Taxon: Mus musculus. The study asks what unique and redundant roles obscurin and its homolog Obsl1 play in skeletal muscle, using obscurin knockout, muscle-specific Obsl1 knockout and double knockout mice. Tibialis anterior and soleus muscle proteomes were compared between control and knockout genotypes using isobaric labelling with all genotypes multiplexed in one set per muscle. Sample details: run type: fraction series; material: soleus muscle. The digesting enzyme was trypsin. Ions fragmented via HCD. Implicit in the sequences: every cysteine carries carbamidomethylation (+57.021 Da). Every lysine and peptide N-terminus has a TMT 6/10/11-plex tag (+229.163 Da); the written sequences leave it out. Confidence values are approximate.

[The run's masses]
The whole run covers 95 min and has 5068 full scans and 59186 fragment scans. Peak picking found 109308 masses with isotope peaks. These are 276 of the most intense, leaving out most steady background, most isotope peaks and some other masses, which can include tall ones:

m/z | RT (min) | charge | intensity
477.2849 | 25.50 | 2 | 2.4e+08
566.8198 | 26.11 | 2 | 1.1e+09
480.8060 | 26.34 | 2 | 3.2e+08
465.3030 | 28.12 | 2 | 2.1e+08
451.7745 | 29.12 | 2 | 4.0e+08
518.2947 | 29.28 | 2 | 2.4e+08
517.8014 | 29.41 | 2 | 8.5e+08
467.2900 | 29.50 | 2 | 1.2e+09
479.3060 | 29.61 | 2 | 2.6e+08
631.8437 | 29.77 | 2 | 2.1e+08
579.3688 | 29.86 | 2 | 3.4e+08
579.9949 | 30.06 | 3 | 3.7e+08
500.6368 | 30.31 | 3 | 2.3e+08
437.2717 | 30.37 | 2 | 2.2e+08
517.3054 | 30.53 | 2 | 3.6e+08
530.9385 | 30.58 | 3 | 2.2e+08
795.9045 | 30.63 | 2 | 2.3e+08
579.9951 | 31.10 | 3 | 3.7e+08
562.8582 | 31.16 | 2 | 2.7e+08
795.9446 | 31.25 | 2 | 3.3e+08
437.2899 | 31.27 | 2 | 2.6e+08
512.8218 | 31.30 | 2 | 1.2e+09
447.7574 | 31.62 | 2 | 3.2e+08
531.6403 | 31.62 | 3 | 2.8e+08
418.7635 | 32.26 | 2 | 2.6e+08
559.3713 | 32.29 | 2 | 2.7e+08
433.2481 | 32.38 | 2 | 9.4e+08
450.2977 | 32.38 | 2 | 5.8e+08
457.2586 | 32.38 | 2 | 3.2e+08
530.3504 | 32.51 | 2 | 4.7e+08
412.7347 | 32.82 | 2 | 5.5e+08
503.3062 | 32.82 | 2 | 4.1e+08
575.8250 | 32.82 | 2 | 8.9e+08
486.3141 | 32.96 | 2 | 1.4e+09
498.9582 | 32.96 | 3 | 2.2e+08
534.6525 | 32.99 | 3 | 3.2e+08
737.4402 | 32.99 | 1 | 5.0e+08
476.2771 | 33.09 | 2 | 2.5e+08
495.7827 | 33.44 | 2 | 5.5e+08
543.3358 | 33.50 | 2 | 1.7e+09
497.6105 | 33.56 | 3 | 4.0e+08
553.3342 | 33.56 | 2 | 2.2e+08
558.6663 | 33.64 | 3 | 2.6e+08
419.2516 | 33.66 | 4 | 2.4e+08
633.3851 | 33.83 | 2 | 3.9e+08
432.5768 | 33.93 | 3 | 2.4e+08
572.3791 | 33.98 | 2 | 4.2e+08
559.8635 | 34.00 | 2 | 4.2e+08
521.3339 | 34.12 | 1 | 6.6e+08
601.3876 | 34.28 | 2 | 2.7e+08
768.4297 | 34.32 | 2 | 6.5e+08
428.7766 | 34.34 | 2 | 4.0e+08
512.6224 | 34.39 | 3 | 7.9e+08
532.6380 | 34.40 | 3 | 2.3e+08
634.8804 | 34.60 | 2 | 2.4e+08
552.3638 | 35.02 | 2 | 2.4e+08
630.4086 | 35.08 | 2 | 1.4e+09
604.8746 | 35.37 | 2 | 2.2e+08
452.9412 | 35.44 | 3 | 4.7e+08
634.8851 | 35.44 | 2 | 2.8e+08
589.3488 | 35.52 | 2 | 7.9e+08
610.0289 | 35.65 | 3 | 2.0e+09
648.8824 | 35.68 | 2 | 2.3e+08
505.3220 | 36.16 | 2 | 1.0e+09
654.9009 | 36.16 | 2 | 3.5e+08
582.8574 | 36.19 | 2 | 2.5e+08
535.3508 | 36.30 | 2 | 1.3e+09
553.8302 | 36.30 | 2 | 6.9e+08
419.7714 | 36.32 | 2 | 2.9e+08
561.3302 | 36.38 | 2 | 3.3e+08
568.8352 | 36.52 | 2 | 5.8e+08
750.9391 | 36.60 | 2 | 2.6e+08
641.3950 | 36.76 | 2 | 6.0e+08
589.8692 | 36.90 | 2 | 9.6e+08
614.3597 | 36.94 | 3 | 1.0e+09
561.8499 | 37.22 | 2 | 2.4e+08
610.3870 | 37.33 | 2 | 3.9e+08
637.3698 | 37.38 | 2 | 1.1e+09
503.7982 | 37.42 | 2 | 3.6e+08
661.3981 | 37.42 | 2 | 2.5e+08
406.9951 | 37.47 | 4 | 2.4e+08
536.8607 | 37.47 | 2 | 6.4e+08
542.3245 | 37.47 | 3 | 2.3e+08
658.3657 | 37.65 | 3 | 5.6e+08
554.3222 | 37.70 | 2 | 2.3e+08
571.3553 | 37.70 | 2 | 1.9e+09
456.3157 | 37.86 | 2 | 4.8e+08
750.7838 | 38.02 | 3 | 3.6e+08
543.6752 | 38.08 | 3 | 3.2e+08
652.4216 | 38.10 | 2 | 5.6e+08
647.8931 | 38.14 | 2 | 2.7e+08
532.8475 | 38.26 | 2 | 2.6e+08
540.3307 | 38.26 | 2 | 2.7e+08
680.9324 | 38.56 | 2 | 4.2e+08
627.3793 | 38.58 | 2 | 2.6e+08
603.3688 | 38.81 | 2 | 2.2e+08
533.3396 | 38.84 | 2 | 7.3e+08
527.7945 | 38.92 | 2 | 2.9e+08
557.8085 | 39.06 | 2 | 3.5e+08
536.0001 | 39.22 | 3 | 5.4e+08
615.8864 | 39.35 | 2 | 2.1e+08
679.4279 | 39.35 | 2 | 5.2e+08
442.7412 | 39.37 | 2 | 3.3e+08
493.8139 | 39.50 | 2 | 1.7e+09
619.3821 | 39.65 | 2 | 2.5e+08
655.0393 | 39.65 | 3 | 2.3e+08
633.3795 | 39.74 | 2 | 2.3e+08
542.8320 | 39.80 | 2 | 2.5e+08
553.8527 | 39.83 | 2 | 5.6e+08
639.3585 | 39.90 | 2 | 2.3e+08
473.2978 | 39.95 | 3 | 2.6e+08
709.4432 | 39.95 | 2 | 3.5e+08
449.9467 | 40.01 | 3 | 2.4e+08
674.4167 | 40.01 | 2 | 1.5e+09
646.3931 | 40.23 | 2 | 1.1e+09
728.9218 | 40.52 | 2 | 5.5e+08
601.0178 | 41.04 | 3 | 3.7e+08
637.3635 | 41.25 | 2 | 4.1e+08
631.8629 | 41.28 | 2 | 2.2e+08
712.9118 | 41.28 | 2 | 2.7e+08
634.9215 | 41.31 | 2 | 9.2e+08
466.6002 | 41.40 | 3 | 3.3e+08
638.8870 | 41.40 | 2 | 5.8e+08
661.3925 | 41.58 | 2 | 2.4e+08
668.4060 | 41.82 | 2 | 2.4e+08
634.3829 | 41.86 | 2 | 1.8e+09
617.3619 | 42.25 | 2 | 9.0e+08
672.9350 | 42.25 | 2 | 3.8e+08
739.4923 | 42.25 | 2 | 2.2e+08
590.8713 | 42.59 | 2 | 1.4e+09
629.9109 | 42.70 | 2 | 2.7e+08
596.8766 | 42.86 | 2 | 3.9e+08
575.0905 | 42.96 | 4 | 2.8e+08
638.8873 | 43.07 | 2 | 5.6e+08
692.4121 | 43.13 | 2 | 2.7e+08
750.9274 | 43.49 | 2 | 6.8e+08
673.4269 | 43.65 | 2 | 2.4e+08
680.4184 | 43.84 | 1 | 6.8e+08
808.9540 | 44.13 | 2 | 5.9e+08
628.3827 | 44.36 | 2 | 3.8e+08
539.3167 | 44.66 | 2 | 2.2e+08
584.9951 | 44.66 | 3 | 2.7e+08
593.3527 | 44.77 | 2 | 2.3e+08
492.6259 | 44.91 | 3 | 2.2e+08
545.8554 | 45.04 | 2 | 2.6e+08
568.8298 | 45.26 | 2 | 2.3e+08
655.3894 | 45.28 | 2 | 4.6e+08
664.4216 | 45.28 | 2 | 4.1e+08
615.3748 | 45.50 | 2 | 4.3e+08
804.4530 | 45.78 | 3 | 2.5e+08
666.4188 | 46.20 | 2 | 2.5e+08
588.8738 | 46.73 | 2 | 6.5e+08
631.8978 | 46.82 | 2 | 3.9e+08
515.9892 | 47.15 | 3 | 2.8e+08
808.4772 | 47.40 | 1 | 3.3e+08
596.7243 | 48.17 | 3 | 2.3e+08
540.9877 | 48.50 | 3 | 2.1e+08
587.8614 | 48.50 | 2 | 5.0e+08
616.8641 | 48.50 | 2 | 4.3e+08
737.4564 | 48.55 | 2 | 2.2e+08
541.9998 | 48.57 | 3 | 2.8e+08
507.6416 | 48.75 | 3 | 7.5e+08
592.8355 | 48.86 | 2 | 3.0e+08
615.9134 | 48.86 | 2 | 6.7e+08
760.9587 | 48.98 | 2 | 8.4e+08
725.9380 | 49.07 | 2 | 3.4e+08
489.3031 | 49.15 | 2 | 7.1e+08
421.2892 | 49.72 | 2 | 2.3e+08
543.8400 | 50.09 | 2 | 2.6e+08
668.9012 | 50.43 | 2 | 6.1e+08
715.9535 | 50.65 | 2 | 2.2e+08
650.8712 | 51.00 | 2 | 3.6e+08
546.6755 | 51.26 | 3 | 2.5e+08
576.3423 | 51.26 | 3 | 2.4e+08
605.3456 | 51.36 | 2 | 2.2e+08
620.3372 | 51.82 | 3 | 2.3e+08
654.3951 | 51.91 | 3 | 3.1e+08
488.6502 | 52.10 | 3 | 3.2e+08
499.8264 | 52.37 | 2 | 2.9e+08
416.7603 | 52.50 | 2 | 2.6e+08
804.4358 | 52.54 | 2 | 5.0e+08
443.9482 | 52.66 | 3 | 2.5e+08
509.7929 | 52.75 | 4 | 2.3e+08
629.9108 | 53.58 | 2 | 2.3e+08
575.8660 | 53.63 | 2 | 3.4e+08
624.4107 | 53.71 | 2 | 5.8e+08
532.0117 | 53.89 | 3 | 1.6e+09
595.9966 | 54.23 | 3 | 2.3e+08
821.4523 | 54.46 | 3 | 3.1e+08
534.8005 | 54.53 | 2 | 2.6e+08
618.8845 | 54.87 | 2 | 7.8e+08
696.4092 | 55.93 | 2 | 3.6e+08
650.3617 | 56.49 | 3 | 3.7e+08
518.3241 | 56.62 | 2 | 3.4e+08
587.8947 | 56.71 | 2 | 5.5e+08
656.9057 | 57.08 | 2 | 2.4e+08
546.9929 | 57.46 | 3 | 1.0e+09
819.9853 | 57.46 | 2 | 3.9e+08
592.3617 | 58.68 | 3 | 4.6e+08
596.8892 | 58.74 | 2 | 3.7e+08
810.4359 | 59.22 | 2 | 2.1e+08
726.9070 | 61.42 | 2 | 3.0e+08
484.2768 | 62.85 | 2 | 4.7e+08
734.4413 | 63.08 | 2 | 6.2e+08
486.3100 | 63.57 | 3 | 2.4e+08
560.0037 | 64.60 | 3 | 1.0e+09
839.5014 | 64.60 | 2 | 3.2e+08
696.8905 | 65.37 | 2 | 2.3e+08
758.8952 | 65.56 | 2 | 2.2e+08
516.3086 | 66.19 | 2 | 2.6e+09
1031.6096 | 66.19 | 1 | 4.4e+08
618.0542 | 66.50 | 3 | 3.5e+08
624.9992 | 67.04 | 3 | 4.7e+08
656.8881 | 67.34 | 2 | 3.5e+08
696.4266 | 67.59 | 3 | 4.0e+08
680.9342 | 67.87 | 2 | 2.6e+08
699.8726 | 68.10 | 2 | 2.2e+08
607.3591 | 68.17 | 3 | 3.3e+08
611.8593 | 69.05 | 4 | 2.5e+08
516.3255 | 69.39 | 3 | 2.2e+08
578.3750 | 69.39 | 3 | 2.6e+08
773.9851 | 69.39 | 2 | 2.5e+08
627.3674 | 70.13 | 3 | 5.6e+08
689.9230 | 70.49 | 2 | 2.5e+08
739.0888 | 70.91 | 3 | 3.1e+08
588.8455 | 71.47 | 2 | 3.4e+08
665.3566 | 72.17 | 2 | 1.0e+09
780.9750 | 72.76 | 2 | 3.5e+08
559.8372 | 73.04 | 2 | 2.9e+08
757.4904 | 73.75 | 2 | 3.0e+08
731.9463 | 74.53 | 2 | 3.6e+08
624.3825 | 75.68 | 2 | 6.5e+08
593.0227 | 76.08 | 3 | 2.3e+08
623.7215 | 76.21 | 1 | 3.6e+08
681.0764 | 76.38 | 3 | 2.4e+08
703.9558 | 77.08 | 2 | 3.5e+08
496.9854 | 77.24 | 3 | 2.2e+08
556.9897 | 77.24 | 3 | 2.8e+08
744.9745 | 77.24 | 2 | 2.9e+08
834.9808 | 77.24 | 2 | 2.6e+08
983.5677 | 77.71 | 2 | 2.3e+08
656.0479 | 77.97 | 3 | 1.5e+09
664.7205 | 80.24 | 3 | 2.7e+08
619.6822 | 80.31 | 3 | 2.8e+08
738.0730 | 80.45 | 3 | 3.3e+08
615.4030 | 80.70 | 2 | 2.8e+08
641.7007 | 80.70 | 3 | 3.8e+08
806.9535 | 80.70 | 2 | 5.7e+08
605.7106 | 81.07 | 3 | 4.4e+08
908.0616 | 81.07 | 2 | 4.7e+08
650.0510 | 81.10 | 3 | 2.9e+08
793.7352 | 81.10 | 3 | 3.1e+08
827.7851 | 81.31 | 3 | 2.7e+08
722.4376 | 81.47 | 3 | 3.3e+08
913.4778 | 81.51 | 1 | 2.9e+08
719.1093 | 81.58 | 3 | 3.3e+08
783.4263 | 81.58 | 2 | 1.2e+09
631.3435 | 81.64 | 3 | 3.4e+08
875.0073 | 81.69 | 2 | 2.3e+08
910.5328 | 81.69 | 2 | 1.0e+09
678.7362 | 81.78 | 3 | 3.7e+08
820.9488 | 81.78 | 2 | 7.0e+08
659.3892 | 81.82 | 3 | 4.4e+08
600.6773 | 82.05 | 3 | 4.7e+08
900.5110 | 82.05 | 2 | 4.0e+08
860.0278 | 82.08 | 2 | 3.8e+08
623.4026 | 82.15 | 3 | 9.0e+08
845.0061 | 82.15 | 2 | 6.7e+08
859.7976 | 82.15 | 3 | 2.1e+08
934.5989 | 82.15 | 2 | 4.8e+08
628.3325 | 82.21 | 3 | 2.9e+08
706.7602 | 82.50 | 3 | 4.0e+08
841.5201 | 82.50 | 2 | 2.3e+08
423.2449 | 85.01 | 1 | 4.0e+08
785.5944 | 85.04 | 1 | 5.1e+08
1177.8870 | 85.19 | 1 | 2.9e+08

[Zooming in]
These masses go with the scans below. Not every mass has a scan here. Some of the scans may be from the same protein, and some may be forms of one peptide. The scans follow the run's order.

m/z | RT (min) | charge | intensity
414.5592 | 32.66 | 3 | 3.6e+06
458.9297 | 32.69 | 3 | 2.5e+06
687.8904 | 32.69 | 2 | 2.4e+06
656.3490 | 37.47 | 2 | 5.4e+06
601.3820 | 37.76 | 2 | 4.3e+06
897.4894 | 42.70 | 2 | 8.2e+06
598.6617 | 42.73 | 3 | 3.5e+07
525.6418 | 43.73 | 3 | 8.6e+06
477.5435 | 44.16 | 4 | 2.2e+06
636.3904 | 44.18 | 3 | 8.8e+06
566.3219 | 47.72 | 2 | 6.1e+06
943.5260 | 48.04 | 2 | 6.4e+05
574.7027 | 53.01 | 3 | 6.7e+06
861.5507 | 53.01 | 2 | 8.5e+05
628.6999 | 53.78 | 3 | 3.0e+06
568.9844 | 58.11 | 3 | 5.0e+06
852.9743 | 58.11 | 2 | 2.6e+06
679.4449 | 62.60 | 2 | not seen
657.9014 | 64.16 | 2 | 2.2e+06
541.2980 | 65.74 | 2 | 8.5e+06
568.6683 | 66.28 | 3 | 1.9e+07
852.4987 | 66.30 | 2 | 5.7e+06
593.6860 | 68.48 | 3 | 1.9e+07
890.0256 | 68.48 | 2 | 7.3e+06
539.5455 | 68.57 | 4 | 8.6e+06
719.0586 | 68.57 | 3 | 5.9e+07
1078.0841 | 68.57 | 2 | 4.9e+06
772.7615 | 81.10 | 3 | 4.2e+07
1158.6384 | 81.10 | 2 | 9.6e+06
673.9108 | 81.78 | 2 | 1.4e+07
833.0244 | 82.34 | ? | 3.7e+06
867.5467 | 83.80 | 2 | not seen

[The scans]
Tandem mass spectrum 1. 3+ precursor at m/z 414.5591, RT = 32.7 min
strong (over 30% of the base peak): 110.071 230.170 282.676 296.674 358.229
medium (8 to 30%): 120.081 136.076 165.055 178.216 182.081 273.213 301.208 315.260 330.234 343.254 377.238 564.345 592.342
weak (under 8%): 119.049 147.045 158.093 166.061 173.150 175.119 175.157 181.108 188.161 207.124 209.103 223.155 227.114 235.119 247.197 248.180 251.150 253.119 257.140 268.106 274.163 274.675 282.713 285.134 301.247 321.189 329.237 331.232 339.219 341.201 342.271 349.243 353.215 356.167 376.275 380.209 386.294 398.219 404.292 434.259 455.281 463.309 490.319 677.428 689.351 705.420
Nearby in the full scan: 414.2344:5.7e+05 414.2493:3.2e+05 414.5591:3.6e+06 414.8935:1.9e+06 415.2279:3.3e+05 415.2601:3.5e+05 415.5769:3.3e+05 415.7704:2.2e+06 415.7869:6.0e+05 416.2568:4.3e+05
Putative peptide: QPHLFHAY
Posterior probability: 95%
Runners-up: none
Protein: BAG family molecular chaperone regulator 3 (Bag3, Q9JLV1)
Interpreted peaks: 182.081 -> y1 +Y | 253.119 -> y2 +A | 358.229 -> b1 +Q | 455.281 -> b2 +P | 592.342 -> b3 +H | 296.674 -> b3++ | 705.420 -> b4 +L | 353.215 -> b4++ | 330.234 -> a1 | 564.345 -> a3 | 677.428 -> a4 | 181.108 -> int HA-CO | 207.124 -> int PH-CO | 209.103 -> int HA | 223.155 -> int HL-CO | 235.119 -> int PH | 251.150 -> int HL | 257.140 -> int FH-CO | 285.134 -> int FH | 398.219 -> int HLF | 110.071 -> immonium H | 120.081 -> immonium F | 136.076 -> immonium Y | 230.170 -> intact tag

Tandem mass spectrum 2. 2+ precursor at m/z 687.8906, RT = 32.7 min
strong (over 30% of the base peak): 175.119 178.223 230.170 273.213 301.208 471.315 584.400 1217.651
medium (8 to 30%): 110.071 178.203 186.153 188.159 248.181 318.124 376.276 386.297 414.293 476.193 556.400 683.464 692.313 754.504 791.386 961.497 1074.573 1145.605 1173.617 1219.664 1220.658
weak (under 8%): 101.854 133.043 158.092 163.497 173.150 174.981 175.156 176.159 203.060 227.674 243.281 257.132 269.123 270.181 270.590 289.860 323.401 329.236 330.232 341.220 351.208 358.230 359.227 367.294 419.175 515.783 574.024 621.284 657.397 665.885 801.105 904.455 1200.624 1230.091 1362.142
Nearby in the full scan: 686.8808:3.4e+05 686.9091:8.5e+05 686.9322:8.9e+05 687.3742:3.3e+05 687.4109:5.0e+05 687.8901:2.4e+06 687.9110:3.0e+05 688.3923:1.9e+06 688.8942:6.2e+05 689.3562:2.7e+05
Putative peptide: AIGIVAQGTCR
Posterior probability: 99%
Runners-up: none
Protein: Obscurin (Obscn, A2AAJ9)
Interpreted peaks: 175.119 -> y1 +R | 621.284 -> y5 | 692.313 -> y6 +A | 791.386 -> y7 +V | 904.455 -> y8 +I | 961.497 -> y9 +G | 1074.573 -> y10 +I | 301.208 -> b1 +A | 414.293 -> b2 +I | 471.315 -> b3 +G | 584.400 -> b4 +I | 683.464 -> b5 +V | 754.504 -> b6 +A | 158.092 -> y1-NH3 | 318.124 -> y2-NH3 | 419.175 -> y3-NH3 | 476.193 -> y4-NH3 | 273.213 -> a1 | 386.297 -> a2 | 556.400 -> a4 | 270.181 -> int GIV | 341.220 -> int GIVA | 133.043 -> immonium C(cam) | 230.170 -> intact tag

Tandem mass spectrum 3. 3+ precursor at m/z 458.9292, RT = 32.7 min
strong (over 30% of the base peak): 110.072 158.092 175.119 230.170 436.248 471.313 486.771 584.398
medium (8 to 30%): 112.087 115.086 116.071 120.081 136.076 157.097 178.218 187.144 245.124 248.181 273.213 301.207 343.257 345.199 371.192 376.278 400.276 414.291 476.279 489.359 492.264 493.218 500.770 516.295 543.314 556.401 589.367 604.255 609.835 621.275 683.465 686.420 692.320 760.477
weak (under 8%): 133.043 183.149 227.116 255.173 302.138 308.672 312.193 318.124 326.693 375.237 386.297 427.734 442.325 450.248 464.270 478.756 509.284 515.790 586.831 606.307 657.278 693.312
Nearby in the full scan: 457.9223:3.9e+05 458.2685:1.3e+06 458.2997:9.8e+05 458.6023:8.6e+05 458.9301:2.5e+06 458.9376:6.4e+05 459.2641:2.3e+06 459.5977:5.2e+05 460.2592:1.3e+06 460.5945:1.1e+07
The same neutral mass as scan 2, at another charge and at about the same time. Recurring here: scan 2's b1, b2, b3, b4, b5, y1, y5 and y6.
Putative peptide: AIGIVAQGTCR
Posterior probability: 99%
Runners-up: none
Protein: Obscurin (Obscn, A2AAJ9)
Interpreted peaks: 175.119 -> y1 +R | 493.218 -> y4 +GTC | 621.275 -> y5 +Q | 692.320 -> y6 +A | 301.207 -> b1 +A | 414.291 -> b2 +I | 471.313 -> b3 +G | 584.398 -> b4 +I | 683.465 -> b5 +V | 158.092 -> y1-NH3 | 318.124 -> y2-NH3 | 604.255 -> y5-NH3 | 302.138 -> y5-H2O++ | 273.213 -> a1 | 386.297 -> a2 | 556.401 -> a4 | 112.087 -> immonium R-NH3 | 133.043 -> immonium C(cam) | 230.170 -> intact tag

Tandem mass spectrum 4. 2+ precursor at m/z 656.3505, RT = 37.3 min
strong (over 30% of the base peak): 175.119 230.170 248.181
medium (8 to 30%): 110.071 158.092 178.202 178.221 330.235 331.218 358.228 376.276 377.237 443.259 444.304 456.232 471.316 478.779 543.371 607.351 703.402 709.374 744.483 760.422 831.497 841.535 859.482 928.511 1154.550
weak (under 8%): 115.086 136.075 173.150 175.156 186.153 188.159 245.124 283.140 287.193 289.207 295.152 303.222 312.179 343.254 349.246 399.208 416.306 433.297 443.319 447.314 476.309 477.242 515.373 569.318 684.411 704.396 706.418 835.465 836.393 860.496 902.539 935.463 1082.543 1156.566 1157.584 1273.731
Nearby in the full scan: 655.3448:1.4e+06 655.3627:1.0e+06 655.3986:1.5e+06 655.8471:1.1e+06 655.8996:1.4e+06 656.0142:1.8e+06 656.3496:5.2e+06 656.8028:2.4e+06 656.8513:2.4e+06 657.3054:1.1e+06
Putative peptide: FVMVESGASR
Posterior probability: 99%
Runners-up: none
Protein: Obscurin (Obscn, A2AAJ9)
Interpreted peaks: 175.119 -> y1 +R | 477.242 -> y5 | 836.393 -> y8 +MVE | 935.463 -> y9 +V | 377.237 -> b1 +F | 476.309 -> b2 +V | 607.351 -> b3 +M | 706.418 -> b4 +V | 835.465 -> b5 +E | 158.092 -> y1-NH3 | 245.124 -> y2-NH3 | 349.246 -> a1 | 230.170 -> intact tag

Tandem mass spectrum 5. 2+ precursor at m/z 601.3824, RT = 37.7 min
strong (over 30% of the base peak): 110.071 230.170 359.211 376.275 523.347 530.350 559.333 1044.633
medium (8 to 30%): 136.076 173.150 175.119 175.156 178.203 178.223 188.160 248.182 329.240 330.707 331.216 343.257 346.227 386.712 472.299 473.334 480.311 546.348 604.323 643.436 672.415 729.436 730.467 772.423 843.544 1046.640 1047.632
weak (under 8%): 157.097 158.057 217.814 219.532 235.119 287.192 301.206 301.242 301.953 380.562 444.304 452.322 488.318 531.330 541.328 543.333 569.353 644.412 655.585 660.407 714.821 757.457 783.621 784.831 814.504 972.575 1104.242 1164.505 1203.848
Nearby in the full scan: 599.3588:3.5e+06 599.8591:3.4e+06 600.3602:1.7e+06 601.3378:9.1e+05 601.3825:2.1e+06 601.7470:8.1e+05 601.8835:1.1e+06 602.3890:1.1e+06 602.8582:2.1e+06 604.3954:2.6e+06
Putative peptide: ELSLGPK
Posterior probability: 99%
Runners-up: none
Protein: Obscurin (Obscn, A2AAJ9)
Interpreted peaks: 376.275 -> y1 +K | 473.334 -> y2 +P | 530.350 -> y3 +G | 643.436 -> y4 +L | 730.467 -> y5 +S | 843.544 -> y6 +L | 359.211 -> b1 +E | 472.299 -> b2 +L | 559.333 -> b3 +S | 672.415 -> b4 +L | 729.436 -> b5 +G | 541.328 -> b3-H2O | 331.216 -> a1 | 444.304 -> a2 | 531.330 -> a3 | 230.170 -> intact tag

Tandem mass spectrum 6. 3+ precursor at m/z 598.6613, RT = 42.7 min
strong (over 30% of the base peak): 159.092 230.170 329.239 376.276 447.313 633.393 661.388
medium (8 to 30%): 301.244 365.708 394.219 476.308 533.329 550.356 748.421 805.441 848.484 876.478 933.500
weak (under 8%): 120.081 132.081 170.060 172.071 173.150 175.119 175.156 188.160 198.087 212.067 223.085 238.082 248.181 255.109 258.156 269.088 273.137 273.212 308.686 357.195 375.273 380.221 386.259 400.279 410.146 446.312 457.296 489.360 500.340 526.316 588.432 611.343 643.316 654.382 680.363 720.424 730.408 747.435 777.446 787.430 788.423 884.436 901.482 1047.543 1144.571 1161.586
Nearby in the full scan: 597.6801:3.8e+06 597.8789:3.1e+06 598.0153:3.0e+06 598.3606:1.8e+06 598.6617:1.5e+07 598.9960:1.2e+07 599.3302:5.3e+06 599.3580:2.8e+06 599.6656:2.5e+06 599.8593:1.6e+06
Putative peptide: VFGQSGAGNNWAK
Posterior probability: 99%
Runners-up: none
Protein: Tubulin beta-4B chain (Tubb4b, P68372) (or a close relative)
Interpreted peaks: 376.276 -> y1 +K | 447.313 -> y2 +A | 633.393 -> y3 +W | 747.435 -> y4 +N | 329.239 -> b1 +V | 476.308 -> b2 +F | 533.329 -> b3 +G | 661.388 -> b4 +Q | 748.421 -> b5 +S | 805.441 -> b6 +G | 876.478 -> b7 +A | 933.500 -> b8 +G | 1047.543 -> b9 +N | 1161.586 -> b10 +N | 308.686 -> y3-NH3++ | 365.708 -> y4-NH3++ | 901.482 -> y6-NH3 | 730.408 -> b5-H2O | 787.430 -> b6-H2O | 301.244 -> a1 | 720.424 -> a5 | 777.446 -> a6 | 848.484 -> a7 | 172.071 -> int GN | 120.081 -> immonium F | 159.092 -> immonium W | 230.170 -> intact tag

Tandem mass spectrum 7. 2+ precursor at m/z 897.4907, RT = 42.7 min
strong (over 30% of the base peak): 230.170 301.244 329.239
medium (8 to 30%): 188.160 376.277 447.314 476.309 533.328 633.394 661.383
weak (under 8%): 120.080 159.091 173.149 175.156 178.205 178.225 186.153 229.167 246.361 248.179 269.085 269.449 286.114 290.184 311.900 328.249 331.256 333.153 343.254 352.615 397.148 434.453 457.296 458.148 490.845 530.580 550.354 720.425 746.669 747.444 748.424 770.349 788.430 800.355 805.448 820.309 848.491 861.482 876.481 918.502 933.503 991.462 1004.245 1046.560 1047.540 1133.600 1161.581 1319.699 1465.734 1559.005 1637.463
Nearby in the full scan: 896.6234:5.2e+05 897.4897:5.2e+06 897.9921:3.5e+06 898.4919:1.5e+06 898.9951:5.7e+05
Same neutral mass as scan 6, in a different charge state and at about the same time. Shared peaks include that scan's b7, b8, b9, b10, y1, y2, y3 and y4.
Putative peptide: VFGQSGAGNNWAK
Posterior probability: 99%
Runners-up: none
Protein: Tubulin beta-4B chain (Tubb4b, P68372) (or a close relative)
Interpreted peaks: 376.277 -> y1 +K | 447.314 -> y2 +A | 633.394 -> y3 +W | 747.444 -> y4 +N | 861.482 -> y5 +N | 918.502 -> y6 +G | 1046.560 -> y8 +GA | 1133.600 -> y9 +S | 1465.734 -> y12 +FGQ | 329.239 -> b1 +V | 476.309 -> b2 +F | 533.328 -> b3 +G | 661.383 -> b4 +Q | 748.424 -> b5 +S | 805.448 -> b6 +G | 876.481 -> b7 +A | 933.503 -> b8 +G | 1047.540 -> b9 +N | 1161.581 -> b10 +N | 788.430 -> b6-NH3 | 301.244 -> a1 | 720.425 -> a5 | 848.491 -> a7 | 286.114 -> int GNN | 120.080 -> immonium F | 159.091 -> immonium W | 230.170 -> intact tag

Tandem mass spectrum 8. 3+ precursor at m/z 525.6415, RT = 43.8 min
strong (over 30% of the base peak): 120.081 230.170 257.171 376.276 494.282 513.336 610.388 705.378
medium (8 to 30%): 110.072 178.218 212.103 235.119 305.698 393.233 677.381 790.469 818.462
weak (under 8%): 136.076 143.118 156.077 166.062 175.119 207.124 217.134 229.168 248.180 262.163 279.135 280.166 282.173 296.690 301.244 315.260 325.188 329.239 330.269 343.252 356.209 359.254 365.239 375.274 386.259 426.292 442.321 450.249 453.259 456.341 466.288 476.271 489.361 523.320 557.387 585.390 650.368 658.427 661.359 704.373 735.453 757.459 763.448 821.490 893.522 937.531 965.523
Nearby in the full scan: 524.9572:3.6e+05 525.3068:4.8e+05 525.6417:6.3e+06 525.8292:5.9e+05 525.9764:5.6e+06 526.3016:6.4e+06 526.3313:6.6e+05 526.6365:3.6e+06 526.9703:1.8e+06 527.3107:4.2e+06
Putative peptide: YTPNIFPHK
Posterior probability: 99%
Runners-up: none
Protein: Inorganic pyrophosphatase 2, mitochondrial (Ppa2, Q91VM9)
Interpreted peaks: 376.276 -> y1 +K | 513.336 -> y2 +H | 257.171 -> y2++ | 610.388 -> y3 +P | 305.698 -> y3++ | 757.459 -> y4 +F | 393.233 -> b1 +Y | 494.282 -> b2 +T | 705.378 -> b4 +PN | 818.462 -> b5 +I | 965.523 -> b6 +F | 476.271 -> b2-H2O | 365.239 -> a1 | 466.288 -> a2 | 677.381 -> a4 | 790.469 -> a5 | 937.531 -> a6 | 207.124 -> int PH-CO | 212.103 -> int PN | 235.119 -> int PH | 325.188 -> int PNI | 110.072 -> immonium H | 120.081 -> immonium F | 136.076 -> immonium Y | 230.170 -> intact tag

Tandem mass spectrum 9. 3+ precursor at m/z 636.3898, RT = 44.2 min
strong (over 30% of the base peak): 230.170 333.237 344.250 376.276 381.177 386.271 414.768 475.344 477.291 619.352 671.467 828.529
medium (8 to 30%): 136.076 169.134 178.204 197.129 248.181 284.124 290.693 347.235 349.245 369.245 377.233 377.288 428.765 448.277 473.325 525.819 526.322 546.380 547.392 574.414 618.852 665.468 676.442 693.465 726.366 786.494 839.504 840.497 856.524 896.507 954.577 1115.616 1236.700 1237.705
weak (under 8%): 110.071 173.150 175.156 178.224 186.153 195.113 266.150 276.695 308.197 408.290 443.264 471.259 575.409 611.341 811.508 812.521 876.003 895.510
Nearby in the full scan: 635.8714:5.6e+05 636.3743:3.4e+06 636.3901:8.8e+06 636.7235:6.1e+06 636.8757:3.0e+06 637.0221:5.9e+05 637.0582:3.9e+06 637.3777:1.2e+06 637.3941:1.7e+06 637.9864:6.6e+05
Putative peptide: RPPLYPPADPVVK
Posterior probability: 99%
Runners-up: none
Protein: Obscurin (Obscn, A2AAJ9)
Interpreted peaks: 376.276 -> y1 +K | 475.344 -> y2 +V | 574.414 -> y3 +V | 671.467 -> y4 +P | 786.494 -> y5 +D | 954.577 -> y7 +PA | 526.322 -> y8++ +P | 443.264 -> y10+++ +LY | 386.271 -> b1 +R | 290.693 -> b3++ +PP | 693.465 -> b4 +L | 347.235 -> b4++ | 856.524 -> b5 +Y | 428.765 -> b5++ | 477.291 -> b6++ +P | 525.819 -> b7++ +P | 1236.700 -> b9 +AD | 618.852 -> b9++ | 840.497 -> y6-NH3 | 676.442 -> b4-NH3 | 839.504 -> b5-NH3 | 665.468 -> a4 | 828.529 -> a5 | 169.134 -> int PV-CO | 195.113 -> int PP | 197.129 -> int PV | 266.150 -> int PPA | 284.124 -> int PAD | 308.197 -> int PPL | 381.177 -> int PPAD | 471.259 -> int PPLY | 136.076 -> immonium Y | 230.170 -> intact tag | 619.352 -> b9++ iso1 | 1237.705 -> b9 iso1
Probably co-isolated: FAYDGLK (2+), giving 448.277 -> b2 | 546.380 -> y3 | 611.341 -> b3 | 726.366 -> b4 | 895.510 -> y6

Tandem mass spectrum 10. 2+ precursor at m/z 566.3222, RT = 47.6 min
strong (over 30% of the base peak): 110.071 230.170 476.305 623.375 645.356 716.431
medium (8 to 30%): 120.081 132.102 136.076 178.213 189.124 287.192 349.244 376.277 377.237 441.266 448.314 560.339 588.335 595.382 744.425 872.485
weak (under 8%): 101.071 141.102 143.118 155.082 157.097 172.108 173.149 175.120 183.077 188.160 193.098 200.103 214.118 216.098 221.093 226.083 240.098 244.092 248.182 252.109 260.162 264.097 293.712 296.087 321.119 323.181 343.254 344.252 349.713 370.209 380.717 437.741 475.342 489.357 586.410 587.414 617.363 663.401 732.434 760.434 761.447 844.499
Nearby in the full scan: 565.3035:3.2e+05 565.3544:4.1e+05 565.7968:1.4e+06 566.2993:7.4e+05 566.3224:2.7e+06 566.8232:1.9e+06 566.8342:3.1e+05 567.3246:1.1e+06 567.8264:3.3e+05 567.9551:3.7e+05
Putative peptide: GPGFGVQAGL
Posterior probability: 99%
Runners-up: none
Protein: NADH dehydrogenase [ubiquinone] flavoprotein 2, mitochondrial (Ndufv2, Q9D6J6)
Interpreted peaks: 132.102 -> y1 +L | 189.124 -> y2 +G | 260.162 -> y3 +A | 287.192 -> b1 +G | 441.266 -> b3 +PG | 588.335 -> b4 +F | 645.356 -> b5 +G | 744.425 -> b6 +V | 872.485 -> b7 +Q | 370.209 -> y4-H2O | 560.339 -> a4 | 617.363 -> a5 | 716.431 -> a6 | 101.071 -> immonium Q | 120.081 -> immonium F | 230.170 -> intact tag

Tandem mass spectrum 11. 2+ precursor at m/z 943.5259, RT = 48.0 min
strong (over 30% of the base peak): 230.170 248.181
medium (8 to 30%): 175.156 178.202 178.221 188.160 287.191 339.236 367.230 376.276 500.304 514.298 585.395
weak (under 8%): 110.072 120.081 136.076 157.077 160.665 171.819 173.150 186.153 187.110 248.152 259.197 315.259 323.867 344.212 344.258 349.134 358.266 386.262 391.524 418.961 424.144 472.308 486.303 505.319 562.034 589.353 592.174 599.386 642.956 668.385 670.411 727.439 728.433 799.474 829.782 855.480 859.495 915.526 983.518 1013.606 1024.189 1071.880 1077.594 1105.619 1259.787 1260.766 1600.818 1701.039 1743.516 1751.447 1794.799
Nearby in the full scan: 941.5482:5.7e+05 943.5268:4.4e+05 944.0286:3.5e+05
Putative peptide: GVNIGGAGSYIYEK
Posterior probability: 99%
Runners-up: none
Protein: Cysteine-rich protein 2 (Crip2, Q9DCT8)
Interpreted peaks: 376.276 -> y1 +K | 505.319 -> y2 +E | 668.385 -> y3 +Y | 287.191 -> b1 +G | 386.262 -> b2 +V | 500.304 -> b3 +N | 670.411 -> b5 +IG | 727.439 -> b6 +G | 855.480 -> b8 +AG | 259.197 -> a1 | 358.266 -> a2 | 472.308 -> a3 | 136.076 -> immonium Y | 230.170 -> intact tag

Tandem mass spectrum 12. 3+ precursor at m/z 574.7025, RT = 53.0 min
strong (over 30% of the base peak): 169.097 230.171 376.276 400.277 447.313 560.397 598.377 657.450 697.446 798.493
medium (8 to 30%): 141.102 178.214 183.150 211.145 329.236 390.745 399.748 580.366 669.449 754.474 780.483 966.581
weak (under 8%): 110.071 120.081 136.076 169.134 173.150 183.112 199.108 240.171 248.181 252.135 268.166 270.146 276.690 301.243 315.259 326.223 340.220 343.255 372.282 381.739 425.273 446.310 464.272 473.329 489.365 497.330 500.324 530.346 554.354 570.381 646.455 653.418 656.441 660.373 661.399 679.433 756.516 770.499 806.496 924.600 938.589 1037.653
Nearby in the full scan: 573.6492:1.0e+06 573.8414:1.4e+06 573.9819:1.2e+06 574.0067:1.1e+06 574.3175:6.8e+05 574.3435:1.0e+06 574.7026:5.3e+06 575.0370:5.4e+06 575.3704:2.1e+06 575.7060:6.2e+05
Putative peptide: VAPTVTPAVPLAK
Posterior probability: 99%
Runners-up: none
Protein: Obscurin (Obscn, A2AAJ9)
Interpreted peaks: 376.276 -> y1 +K | 447.313 -> y2 +A | 560.397 -> y3 +L | 657.450 -> y4 +P | 756.516 -> y5 +V | 924.600 -> y7 +PA | 329.236 -> b1 +V | 400.277 -> b2 +A | 497.330 -> b3 +P | 598.377 -> b4 +T | 697.446 -> b5 +V | 798.493 -> b6 +T | 966.581 -> b8 +PA | 554.354 -> y9-NH3++ | 580.366 -> b4-H2O | 679.433 -> b5-H2O | 780.483 -> b6-H2O | 301.243 -> a1 | 372.282 -> a2 | 570.381 -> a4 | 669.449 -> a5 | 770.499 -> a6 | 938.589 -> a8 | 141.102 -> int AP-CO | 169.097 -> int AP | 183.150 -> int PL-CO | 199.108 -> int PT | 211.145 -> int PL | 252.135 -> int APT-H2O | 268.166 -> int PAV | 270.146 -> int APT | 230.171 -> intact tag

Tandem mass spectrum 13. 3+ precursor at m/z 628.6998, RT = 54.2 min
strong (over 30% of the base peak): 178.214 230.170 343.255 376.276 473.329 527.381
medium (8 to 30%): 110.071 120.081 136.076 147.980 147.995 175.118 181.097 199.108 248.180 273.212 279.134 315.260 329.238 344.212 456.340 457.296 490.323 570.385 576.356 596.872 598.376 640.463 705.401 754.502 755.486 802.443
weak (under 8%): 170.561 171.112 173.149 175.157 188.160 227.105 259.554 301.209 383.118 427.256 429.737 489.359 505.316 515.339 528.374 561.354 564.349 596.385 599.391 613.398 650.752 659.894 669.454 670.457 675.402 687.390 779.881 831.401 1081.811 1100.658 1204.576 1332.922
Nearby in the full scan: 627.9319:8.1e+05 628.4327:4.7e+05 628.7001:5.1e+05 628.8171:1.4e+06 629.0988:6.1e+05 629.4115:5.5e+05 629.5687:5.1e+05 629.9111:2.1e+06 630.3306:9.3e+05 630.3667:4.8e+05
Putative peptide: IIAINVNDPEAEK
Posterior probability: 99%
Runners-up: none
Protein: Inorganic pyrophosphatase 2, mitochondrial (Ppa2, Q91VM9)
Interpreted peaks: 376.276 -> y1 +K | 505.316 -> y2 +E | 576.356 -> y3 +A | 705.401 -> y4 +E | 802.443 -> y5 +P | 343.255 -> b1 +I | 456.340 -> b2 +I | 527.381 -> b3 +A | 640.463 -> b4 +I | 754.502 -> b5 +N | 687.390 -> y4-H2O | 315.260 -> a1 | 230.170 -> intact tag

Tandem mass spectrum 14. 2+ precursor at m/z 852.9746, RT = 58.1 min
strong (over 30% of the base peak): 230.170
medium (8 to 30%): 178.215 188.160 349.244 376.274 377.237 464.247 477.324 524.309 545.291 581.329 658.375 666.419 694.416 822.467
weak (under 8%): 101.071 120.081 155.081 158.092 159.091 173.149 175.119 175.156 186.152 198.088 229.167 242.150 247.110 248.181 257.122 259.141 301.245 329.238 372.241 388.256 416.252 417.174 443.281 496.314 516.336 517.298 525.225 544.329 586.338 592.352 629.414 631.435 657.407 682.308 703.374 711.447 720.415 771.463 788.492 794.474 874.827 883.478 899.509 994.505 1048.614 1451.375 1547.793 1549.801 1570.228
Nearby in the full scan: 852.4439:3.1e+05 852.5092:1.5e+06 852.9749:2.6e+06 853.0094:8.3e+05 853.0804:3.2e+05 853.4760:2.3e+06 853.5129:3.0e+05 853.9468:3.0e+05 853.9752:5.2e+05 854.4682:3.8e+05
Putative peptide: FFGLQYQDTK
Posterior probability: 99%
Runners-up: none
Protein: Moesin (Msn, P26041)
Interpreted peaks: 376.274 -> y1 +K | 477.324 -> y2 +T | 592.352 -> y3 +D | 720.415 -> y4 +Q | 883.478 -> y5 +Y | 377.237 -> b1 +F | 524.309 -> b2 +F | 581.329 -> b3 +G | 694.416 -> b4 +L | 822.467 -> b5 +Q | 703.374 -> y4-NH3 | 994.505 -> y6-NH3 | 349.244 -> a1 | 496.314 -> a2 | 666.419 -> a4 | 794.474 -> a5 | 101.071 -> immonium Q | 120.081 -> immonium F | 230.170 -> intact tag

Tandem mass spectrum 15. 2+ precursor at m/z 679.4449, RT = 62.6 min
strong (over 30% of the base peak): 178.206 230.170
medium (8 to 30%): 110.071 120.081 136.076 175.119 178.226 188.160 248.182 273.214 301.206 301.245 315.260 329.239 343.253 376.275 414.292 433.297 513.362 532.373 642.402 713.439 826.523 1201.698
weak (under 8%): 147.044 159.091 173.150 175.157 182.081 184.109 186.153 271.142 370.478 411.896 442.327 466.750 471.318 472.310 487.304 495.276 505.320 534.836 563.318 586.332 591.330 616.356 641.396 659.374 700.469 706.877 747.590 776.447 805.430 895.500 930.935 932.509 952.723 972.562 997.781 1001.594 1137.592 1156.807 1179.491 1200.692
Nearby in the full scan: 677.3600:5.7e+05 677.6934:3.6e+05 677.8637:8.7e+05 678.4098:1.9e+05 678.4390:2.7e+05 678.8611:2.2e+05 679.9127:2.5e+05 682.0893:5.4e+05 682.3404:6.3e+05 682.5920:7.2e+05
Putative peptide: AIVEALVGK
Posterior probability: 99%
Runners-up: none
Protein: Parkinson disease protein 7 homolog (Park7, Q99LX0)
Interpreted peaks: 376.275 -> y1 +K | 433.297 -> y2 +G | 301.206 -> b1 +A | 414.292 -> b2 +I | 513.362 -> b3 +V | 642.402 -> b4 +E | 713.439 -> b5 +A | 826.523 -> b6 +L | 273.214 -> a1 | 230.170 -> intact tag

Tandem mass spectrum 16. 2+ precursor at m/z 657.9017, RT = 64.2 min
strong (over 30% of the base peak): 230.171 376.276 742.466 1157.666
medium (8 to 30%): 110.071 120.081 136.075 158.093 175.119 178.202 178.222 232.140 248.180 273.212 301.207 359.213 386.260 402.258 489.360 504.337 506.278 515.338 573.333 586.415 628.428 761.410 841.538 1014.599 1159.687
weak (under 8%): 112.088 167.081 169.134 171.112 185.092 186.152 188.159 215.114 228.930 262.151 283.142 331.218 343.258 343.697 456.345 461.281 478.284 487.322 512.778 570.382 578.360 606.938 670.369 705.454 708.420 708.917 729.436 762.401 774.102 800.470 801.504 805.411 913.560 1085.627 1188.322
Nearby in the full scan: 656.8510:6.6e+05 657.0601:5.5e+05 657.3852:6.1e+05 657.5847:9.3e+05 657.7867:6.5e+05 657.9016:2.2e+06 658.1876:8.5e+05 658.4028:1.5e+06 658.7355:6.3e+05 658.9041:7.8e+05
Putative peptide: ATLLNVLEGR
Posterior probability: 99%
Runners-up: none
Protein: Obscurin (Obscn, A2AAJ9)
Interpreted peaks: 175.119 -> y1 +R | 232.140 -> y2 +G | 573.333 -> y5 +VLE | 800.470 -> y7 +LN | 913.560 -> y8 +L | 1014.599 -> y9 +T | 301.207 -> b1 +A | 402.258 -> b2 +T | 515.338 -> b3 +L | 628.428 -> b4 +L | 742.466 -> b5 +N | 841.538 -> b6 +V | 158.093 -> y1-NH3 | 215.114 -> y2-NH3 | 273.212 -> a1 | 112.088 -> immonium R-NH3 | 230.171 -> intact tag

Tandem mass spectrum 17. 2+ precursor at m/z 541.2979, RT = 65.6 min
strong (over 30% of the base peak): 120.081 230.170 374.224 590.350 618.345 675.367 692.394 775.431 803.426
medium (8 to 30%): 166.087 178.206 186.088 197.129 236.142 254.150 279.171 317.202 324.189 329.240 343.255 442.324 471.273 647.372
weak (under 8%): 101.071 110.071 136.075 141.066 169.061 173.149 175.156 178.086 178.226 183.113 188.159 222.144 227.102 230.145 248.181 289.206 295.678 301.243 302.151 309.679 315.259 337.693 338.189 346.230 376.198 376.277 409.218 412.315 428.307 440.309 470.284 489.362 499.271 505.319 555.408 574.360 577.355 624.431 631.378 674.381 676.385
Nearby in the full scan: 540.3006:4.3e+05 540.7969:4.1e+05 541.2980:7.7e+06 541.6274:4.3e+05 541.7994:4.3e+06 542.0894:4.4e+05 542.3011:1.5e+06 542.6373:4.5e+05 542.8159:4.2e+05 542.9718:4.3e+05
Putative peptide: SGPFGQIF
Posterior probability: 70%
Runners-up: SGPFGQLF, probability 25%
I/L variants: identical fragment masses.
Protein: Tubulin beta-4B chain (Tubb4b, P68372) (or a close relative)
Interpreted peaks under the best match: 166.087 -> y1 +F | 279.171 -> y2 +I | 317.202 -> b1 +S | 374.224 -> b2 +G | 471.273 -> b3 +P | 618.345 -> b4 +F | 675.367 -> b5 +G | 803.426 -> b6 +Q | 289.206 -> a1 | 346.230 -> a2 | 590.350 -> a4 | 647.372 -> a5 | 775.431 -> a6 | 186.088 -> int GQ | 302.151 -> int GPF | 101.071 -> immonium Q | 120.081 -> immonium F | 230.170 -> intact tag

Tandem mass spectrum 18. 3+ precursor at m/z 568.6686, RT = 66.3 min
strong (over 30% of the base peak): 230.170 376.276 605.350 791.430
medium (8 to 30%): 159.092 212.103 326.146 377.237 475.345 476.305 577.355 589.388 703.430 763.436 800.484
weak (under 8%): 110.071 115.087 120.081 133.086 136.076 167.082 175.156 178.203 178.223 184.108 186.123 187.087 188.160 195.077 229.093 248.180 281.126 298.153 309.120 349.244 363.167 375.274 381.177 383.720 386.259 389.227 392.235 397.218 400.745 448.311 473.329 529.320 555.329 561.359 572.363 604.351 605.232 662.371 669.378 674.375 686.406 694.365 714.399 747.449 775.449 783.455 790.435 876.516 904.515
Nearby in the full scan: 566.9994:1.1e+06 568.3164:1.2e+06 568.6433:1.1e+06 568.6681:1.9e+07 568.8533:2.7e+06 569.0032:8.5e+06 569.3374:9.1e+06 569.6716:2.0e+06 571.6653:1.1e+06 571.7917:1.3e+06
Putative peptide: FVEWIPNNVK
Posterior probability: 99%
Runners-up: none
Protein: Tubulin beta-4B chain (Tubb4b, P68372) (or a close relative)
Interpreted peaks: 376.276 -> y1 +K | 475.345 -> y2 +V | 589.388 -> y3 +N | 703.430 -> y4 +N | 800.484 -> y5 +P | 400.745 -> y5++ | 377.237 -> b1 +F | 476.305 -> b2 +V | 605.350 -> b3 +E | 791.430 -> b4 +W | 904.515 -> b5 +I | 572.363 -> y3-NH3 | 686.406 -> y4-NH3 | 783.455 -> y5-NH3 | 392.235 -> y5-NH3++ | 349.244 -> a1 | 448.311 -> a2 | 577.355 -> a3 | 763.436 -> a4 | 876.516 -> a5 | 184.108 -> int PN-CO | 212.103 -> int PN | 229.093 -> int NN | 326.146 -> int PNN | 120.081 -> immonium F | 159.092 -> immonium W | 230.170 -> intact tag

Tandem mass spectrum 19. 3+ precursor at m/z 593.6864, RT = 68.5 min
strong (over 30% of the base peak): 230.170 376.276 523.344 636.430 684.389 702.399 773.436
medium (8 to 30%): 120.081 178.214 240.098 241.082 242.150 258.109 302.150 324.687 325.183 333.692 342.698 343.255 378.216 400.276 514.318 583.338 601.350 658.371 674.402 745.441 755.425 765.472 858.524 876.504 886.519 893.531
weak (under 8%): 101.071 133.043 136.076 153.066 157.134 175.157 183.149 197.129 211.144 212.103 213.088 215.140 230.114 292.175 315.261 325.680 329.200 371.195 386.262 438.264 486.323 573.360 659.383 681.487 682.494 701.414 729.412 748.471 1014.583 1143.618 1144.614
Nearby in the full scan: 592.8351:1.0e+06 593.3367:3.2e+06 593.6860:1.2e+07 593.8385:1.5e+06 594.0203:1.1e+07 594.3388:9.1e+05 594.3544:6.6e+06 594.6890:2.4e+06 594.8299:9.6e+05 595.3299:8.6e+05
Putative peptide: IGNSTAIQELFK
Posterior probability: 99%
Runners-up: none
Protein: Tubulin beta-4B chain (Tubb4b, P68372) (or a close relative)
Interpreted peaks: 376.276 -> y1 +K | 523.344 -> y2 +F | 636.430 -> y3 +L | 765.472 -> y4 +E | 893.531 -> y5 +Q | 343.255 -> b1 +I | 400.276 -> b2 +G | 514.318 -> b3 +N | 601.350 -> b4 +S | 702.399 -> b5 +T | 773.436 -> b6 +A | 886.519 -> b7 +I | 1014.583 -> b8 +Q | 1143.618 -> b9 +E | 876.504 -> y5-NH3 | 438.264 -> y5-H2O++ | 583.338 -> b4-H2O | 684.389 -> b5-H2O | 755.425 -> b6-H2O | 315.261 -> a1 | 486.323 -> a3 | 573.360 -> a4 | 674.402 -> a5 | 745.441 -> a6 | 858.524 -> a7 | 230.114 -> int QE-CO | 240.098 -> int QE-H2O | 242.150 -> int IQ | 258.109 -> int QE | 371.195 -> int IQE | 101.071 -> immonium Q | 120.081 -> immonium F | 230.170 -> intact tag | 1144.614 -> b9 iso1

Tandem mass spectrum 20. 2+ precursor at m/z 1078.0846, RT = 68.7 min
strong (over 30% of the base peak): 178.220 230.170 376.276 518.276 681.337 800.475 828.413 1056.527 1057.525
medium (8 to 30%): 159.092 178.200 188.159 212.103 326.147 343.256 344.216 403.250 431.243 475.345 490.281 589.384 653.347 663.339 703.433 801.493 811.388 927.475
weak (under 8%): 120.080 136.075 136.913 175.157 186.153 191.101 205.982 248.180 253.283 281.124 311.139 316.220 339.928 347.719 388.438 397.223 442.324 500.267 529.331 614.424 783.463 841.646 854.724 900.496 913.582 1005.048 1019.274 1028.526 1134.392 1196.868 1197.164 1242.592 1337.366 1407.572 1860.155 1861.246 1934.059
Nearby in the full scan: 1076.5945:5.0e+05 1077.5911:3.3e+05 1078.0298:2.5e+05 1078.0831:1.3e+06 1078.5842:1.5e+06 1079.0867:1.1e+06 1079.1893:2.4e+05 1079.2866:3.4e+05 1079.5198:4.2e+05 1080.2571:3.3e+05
Relative to scan 18, the neutral mass is about 451.17 Da heavier. The peaks in common include that scan's y1, y2, y3, y4 and y5. Shifted by that mass: that scan's b1 to 828.413 (b5 here), b2 to 927.475 (b6 here), b3 to 1056.527 (b7 here), b4 to 1242.592 (b8 here).
Putative peptide: NSSYFVEWIPNNVK
Posterior probability: 99%
Runners-up: none
Protein: Tubulin beta-4B chain (Tubb4b, P68372) (or a close relative)
Interpreted peaks: 376.276 -> y1 +K | 475.345 -> y2 +V | 589.384 -> y3 +N | 703.433 -> y4 +N | 800.475 -> y5 +P | 913.582 -> y6 +I | 344.216 -> b1 +N | 431.243 -> b2 +S | 518.276 -> b3 +S | 681.337 -> b4 +Y | 828.413 -> b5 +F | 927.475 -> b6 +V | 1056.527 -> b7 +E | 1242.592 -> b8 +W | 783.463 -> y5-NH3 | 500.267 -> b3-H2O | 663.339 -> b4-H2O | 811.388 -> b5-NH3 | 316.220 -> a1 | 403.250 -> a2 | 490.281 -> a3 | 653.347 -> a4 | 1028.526 -> a7 | 212.103 -> int PN | 311.139 -> int YF | 326.147 -> int PNN | 397.223 -> int WIP | 120.080 -> immonium F | 136.075 -> immonium Y | 159.092 -> immonium W | 230.170 -> intact tag | 1057.525 -> b7 iso1

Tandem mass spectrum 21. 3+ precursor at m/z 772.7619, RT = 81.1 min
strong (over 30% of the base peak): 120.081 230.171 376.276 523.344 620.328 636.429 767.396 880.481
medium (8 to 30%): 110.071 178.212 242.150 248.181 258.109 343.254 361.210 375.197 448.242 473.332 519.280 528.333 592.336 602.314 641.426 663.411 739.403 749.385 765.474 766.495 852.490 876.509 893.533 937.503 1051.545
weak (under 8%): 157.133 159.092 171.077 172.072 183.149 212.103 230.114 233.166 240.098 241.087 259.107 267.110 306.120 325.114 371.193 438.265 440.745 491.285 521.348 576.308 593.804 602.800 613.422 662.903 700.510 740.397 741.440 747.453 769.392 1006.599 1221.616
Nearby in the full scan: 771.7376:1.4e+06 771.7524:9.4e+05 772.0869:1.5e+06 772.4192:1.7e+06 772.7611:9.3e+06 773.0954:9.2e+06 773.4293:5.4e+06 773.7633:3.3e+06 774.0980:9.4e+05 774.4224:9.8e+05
Against scan 19, the neutral mass is about 537.23 Da heavier. Shared peaks include scan 19's y1, y2, y3, y4 and y5. Shifted by that mass: that scan's b1 to 880.481 (b6 here), b2 to 937.503 (b7 here), b3 to 1051.545 (b8 here).
Putative peptide: MSATFIGNSTAIQELFK
Posterior probability: 95%
Runners-up: none
Protein: Tubulin beta-4B chain (Tubb4b, P68372) (or a close relative)
Interpreted peaks: 376.276 -> y1 +K | 523.344 -> y2 +F | 636.429 -> y3 +L | 765.474 -> y4 +E | 893.533 -> y5 +Q | 361.210 -> b1 +M | 448.242 -> b2 +S | 519.280 -> b3 +A | 620.328 -> b4 +T | 767.396 -> b5 +F | 880.481 -> b6 +I | 937.503 -> b7 +G | 1051.545 -> b8 +N | 876.509 -> y5-NH3 | 438.265 -> y5-H2O++ | 602.314 -> b4-H2O | 749.385 -> b5-H2O | 1221.616 -> b10-H2O | 491.285 -> a3 | 592.336 -> a4 | 739.403 -> a5 | 852.490 -> a6 | 172.072 -> int GN | 230.114 -> int QE-CO | 240.098 -> int QE-H2O | 242.150 -> int IQ | 258.109 -> int QE | 371.193 -> int IQE | 120.081 -> immonium F | 230.171 -> intact tag

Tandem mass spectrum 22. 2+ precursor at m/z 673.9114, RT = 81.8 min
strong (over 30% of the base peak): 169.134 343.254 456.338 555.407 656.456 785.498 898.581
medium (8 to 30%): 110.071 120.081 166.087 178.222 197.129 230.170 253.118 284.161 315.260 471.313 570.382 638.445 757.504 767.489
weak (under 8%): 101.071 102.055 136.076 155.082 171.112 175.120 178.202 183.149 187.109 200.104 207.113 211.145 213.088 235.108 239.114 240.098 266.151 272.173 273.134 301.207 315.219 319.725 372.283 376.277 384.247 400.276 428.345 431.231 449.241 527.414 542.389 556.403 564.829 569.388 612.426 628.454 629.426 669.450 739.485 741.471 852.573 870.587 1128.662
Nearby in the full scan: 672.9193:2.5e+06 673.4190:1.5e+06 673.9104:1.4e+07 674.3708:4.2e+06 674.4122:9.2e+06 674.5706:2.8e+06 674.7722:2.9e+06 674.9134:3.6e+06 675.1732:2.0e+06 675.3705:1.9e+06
Putative peptide: LIVTELPVSF
Posterior probability: 99%
Runners-up: none
Protein: Obscurin (Obscn, A2AAJ9)
Interpreted peaks: 166.087 -> y1 +F | 253.118 -> y2 +S | 449.241 -> y4 +PV | 343.254 -> b1 +L | 456.338 -> b2 +I | 555.407 -> b3 +V | 656.456 -> b4 +T | 785.498 -> b5 +E | 898.581 -> b6 +L | 235.108 -> y2-H2O | 431.231 -> y4-H2O | 638.445 -> b4-H2O | 767.489 -> b5-H2O | 315.260 -> a1 | 428.345 -> a2 | 527.414 -> a3 | 757.504 -> a5 | 870.587 -> a6 | 169.134 -> int PV-CO | 183.149 -> int LP-CO | 187.109 -> int VS | 197.129 -> int PV | 211.145 -> int LP | 266.151 -> int PVS-H2O | 284.161 -> int PVS | 102.055 -> immonium E | 120.081 -> immonium F | 230.170 -> intact tag

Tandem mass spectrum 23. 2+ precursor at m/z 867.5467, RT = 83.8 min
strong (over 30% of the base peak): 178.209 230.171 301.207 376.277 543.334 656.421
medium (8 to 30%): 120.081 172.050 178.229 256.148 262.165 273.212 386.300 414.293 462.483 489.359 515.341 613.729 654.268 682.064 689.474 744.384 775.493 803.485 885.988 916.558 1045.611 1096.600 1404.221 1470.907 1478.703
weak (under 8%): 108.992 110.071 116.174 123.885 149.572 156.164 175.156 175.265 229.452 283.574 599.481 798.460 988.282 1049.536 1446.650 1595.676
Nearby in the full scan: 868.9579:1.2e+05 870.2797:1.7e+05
Putative peptide: ALELFLESLLK
Posterior probability: 99%
Runners-up: none
Protein: Dr1-associated corepressor (Drap1, Q9D6N5)
Interpreted peaks: 376.277 -> y1 +K | 489.359 -> y2 +L | 689.474 -> y4 +SL | 301.207 -> b1 +A | 414.293 -> b2 +L | 543.334 -> b3 +E | 656.421 -> b4 +L | 803.485 -> b5 +F | 1045.611 -> b7 +LE | 273.212 -> a1 | 386.300 -> a2 | 515.341 -> a3 | 775.493 -> a5 | 120.081 -> immonium F | 230.171 -> intact tag

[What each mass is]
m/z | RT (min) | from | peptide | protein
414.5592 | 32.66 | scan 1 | QPHLFHAY | Bag3
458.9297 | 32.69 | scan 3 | AIGIVAQGTCR | Obscn
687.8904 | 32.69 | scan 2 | AIGIVAQGTCR | Obscn
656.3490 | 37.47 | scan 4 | FVMVESGASR | Obscn
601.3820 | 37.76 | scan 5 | ELSLGPK | Obscn
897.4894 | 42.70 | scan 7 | VFGQSGAGNNWAK | Tubb4b (or a close relative)
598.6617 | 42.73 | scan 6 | VFGQSGAGNNWAK | Tubb4b (or a close relative)
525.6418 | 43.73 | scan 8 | YTPNIFPHK | Ppa2
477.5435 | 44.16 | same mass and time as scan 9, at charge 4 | RPPLYPPADPVVK | Obscn
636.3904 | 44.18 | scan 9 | RPPLYPPADPVVK | Obscn
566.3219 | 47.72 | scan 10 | GPGFGVQAGL | Ndufv2
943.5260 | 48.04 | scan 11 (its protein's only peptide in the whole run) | GVNIGGAGSYIYEK | Crip2 (rests on one peptide)
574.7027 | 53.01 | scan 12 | VAPTVTPAVPLAK | Obscn
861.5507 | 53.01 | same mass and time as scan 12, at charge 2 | VAPTVTPAVPLAK | Obscn
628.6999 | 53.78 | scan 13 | IIAINVNDPEAEK | Ppa2
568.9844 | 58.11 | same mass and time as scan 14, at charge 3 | FFGLQYQDTK | Msn
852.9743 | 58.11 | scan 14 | FFGLQYQDTK | Msn
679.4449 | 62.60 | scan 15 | AIVEALVGK | Park7
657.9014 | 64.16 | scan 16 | ATLLNVLEGR | Obscn
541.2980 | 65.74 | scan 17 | SGPFGQIF (I or L uncertain) | Tubb4b (or a close relative)
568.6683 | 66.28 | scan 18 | FVEWIPNNVK | Tubb4b (or a close relative)
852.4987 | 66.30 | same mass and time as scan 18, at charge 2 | FVEWIPNNVK | Tubb4b (or a close relative)
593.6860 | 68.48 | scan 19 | IGNSTAIQELFK | Tubb4b (or a close relative)
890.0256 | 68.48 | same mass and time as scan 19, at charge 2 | IGNSTAIQELFK | Tubb4b (or a close relative)
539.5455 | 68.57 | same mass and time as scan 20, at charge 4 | NSSYFVEWIPNNVK | Tubb4b (or a close relative)
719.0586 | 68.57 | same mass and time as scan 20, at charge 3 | NSSYFVEWIPNNVK | Tubb4b (or a close relative)
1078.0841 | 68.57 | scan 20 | NSSYFVEWIPNNVK | Tubb4b (or a close relative)
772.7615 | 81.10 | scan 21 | MSATFIGNSTAIQELFK | Tubb4b (or a close relative)
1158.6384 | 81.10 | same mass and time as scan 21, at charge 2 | MSATFIGNSTAIQELFK | Tubb4b (or a close relative)
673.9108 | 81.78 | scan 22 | LIVTELPVSF | Obscn
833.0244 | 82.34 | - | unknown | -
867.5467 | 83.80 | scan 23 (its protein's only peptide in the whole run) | ALELFLESLLK | Drap1 (rests on one peptide)

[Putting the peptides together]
- Scans 2, 3, 4, 5, 9, 12, 16 and 22: 7 peptides of Obscurin (Obscn, A2AAJ9). These scans cover residues 508-520, 743-749, 2377-2386, 2592-2601, 2642-2652, 6054-6066 and 7618-7627 of its 8886 residues.
- Scans 6, 7, 17, 18, 19, 20 and 21: 6 peptides of Tubulin beta-4B chain (Tubb4b, P68372). These scans cover residues 78-85, 91-103, 337-350 and 363-379 of its 445 residues. Each could also come from a close relative.
- Scans 8 and 13: 2 peptides of Inorganic pyrophosphatase 2, mitochondrial (Ppa2, Q91VM9). These scans cover residues 123-131 and 199-211 of its 330 residues.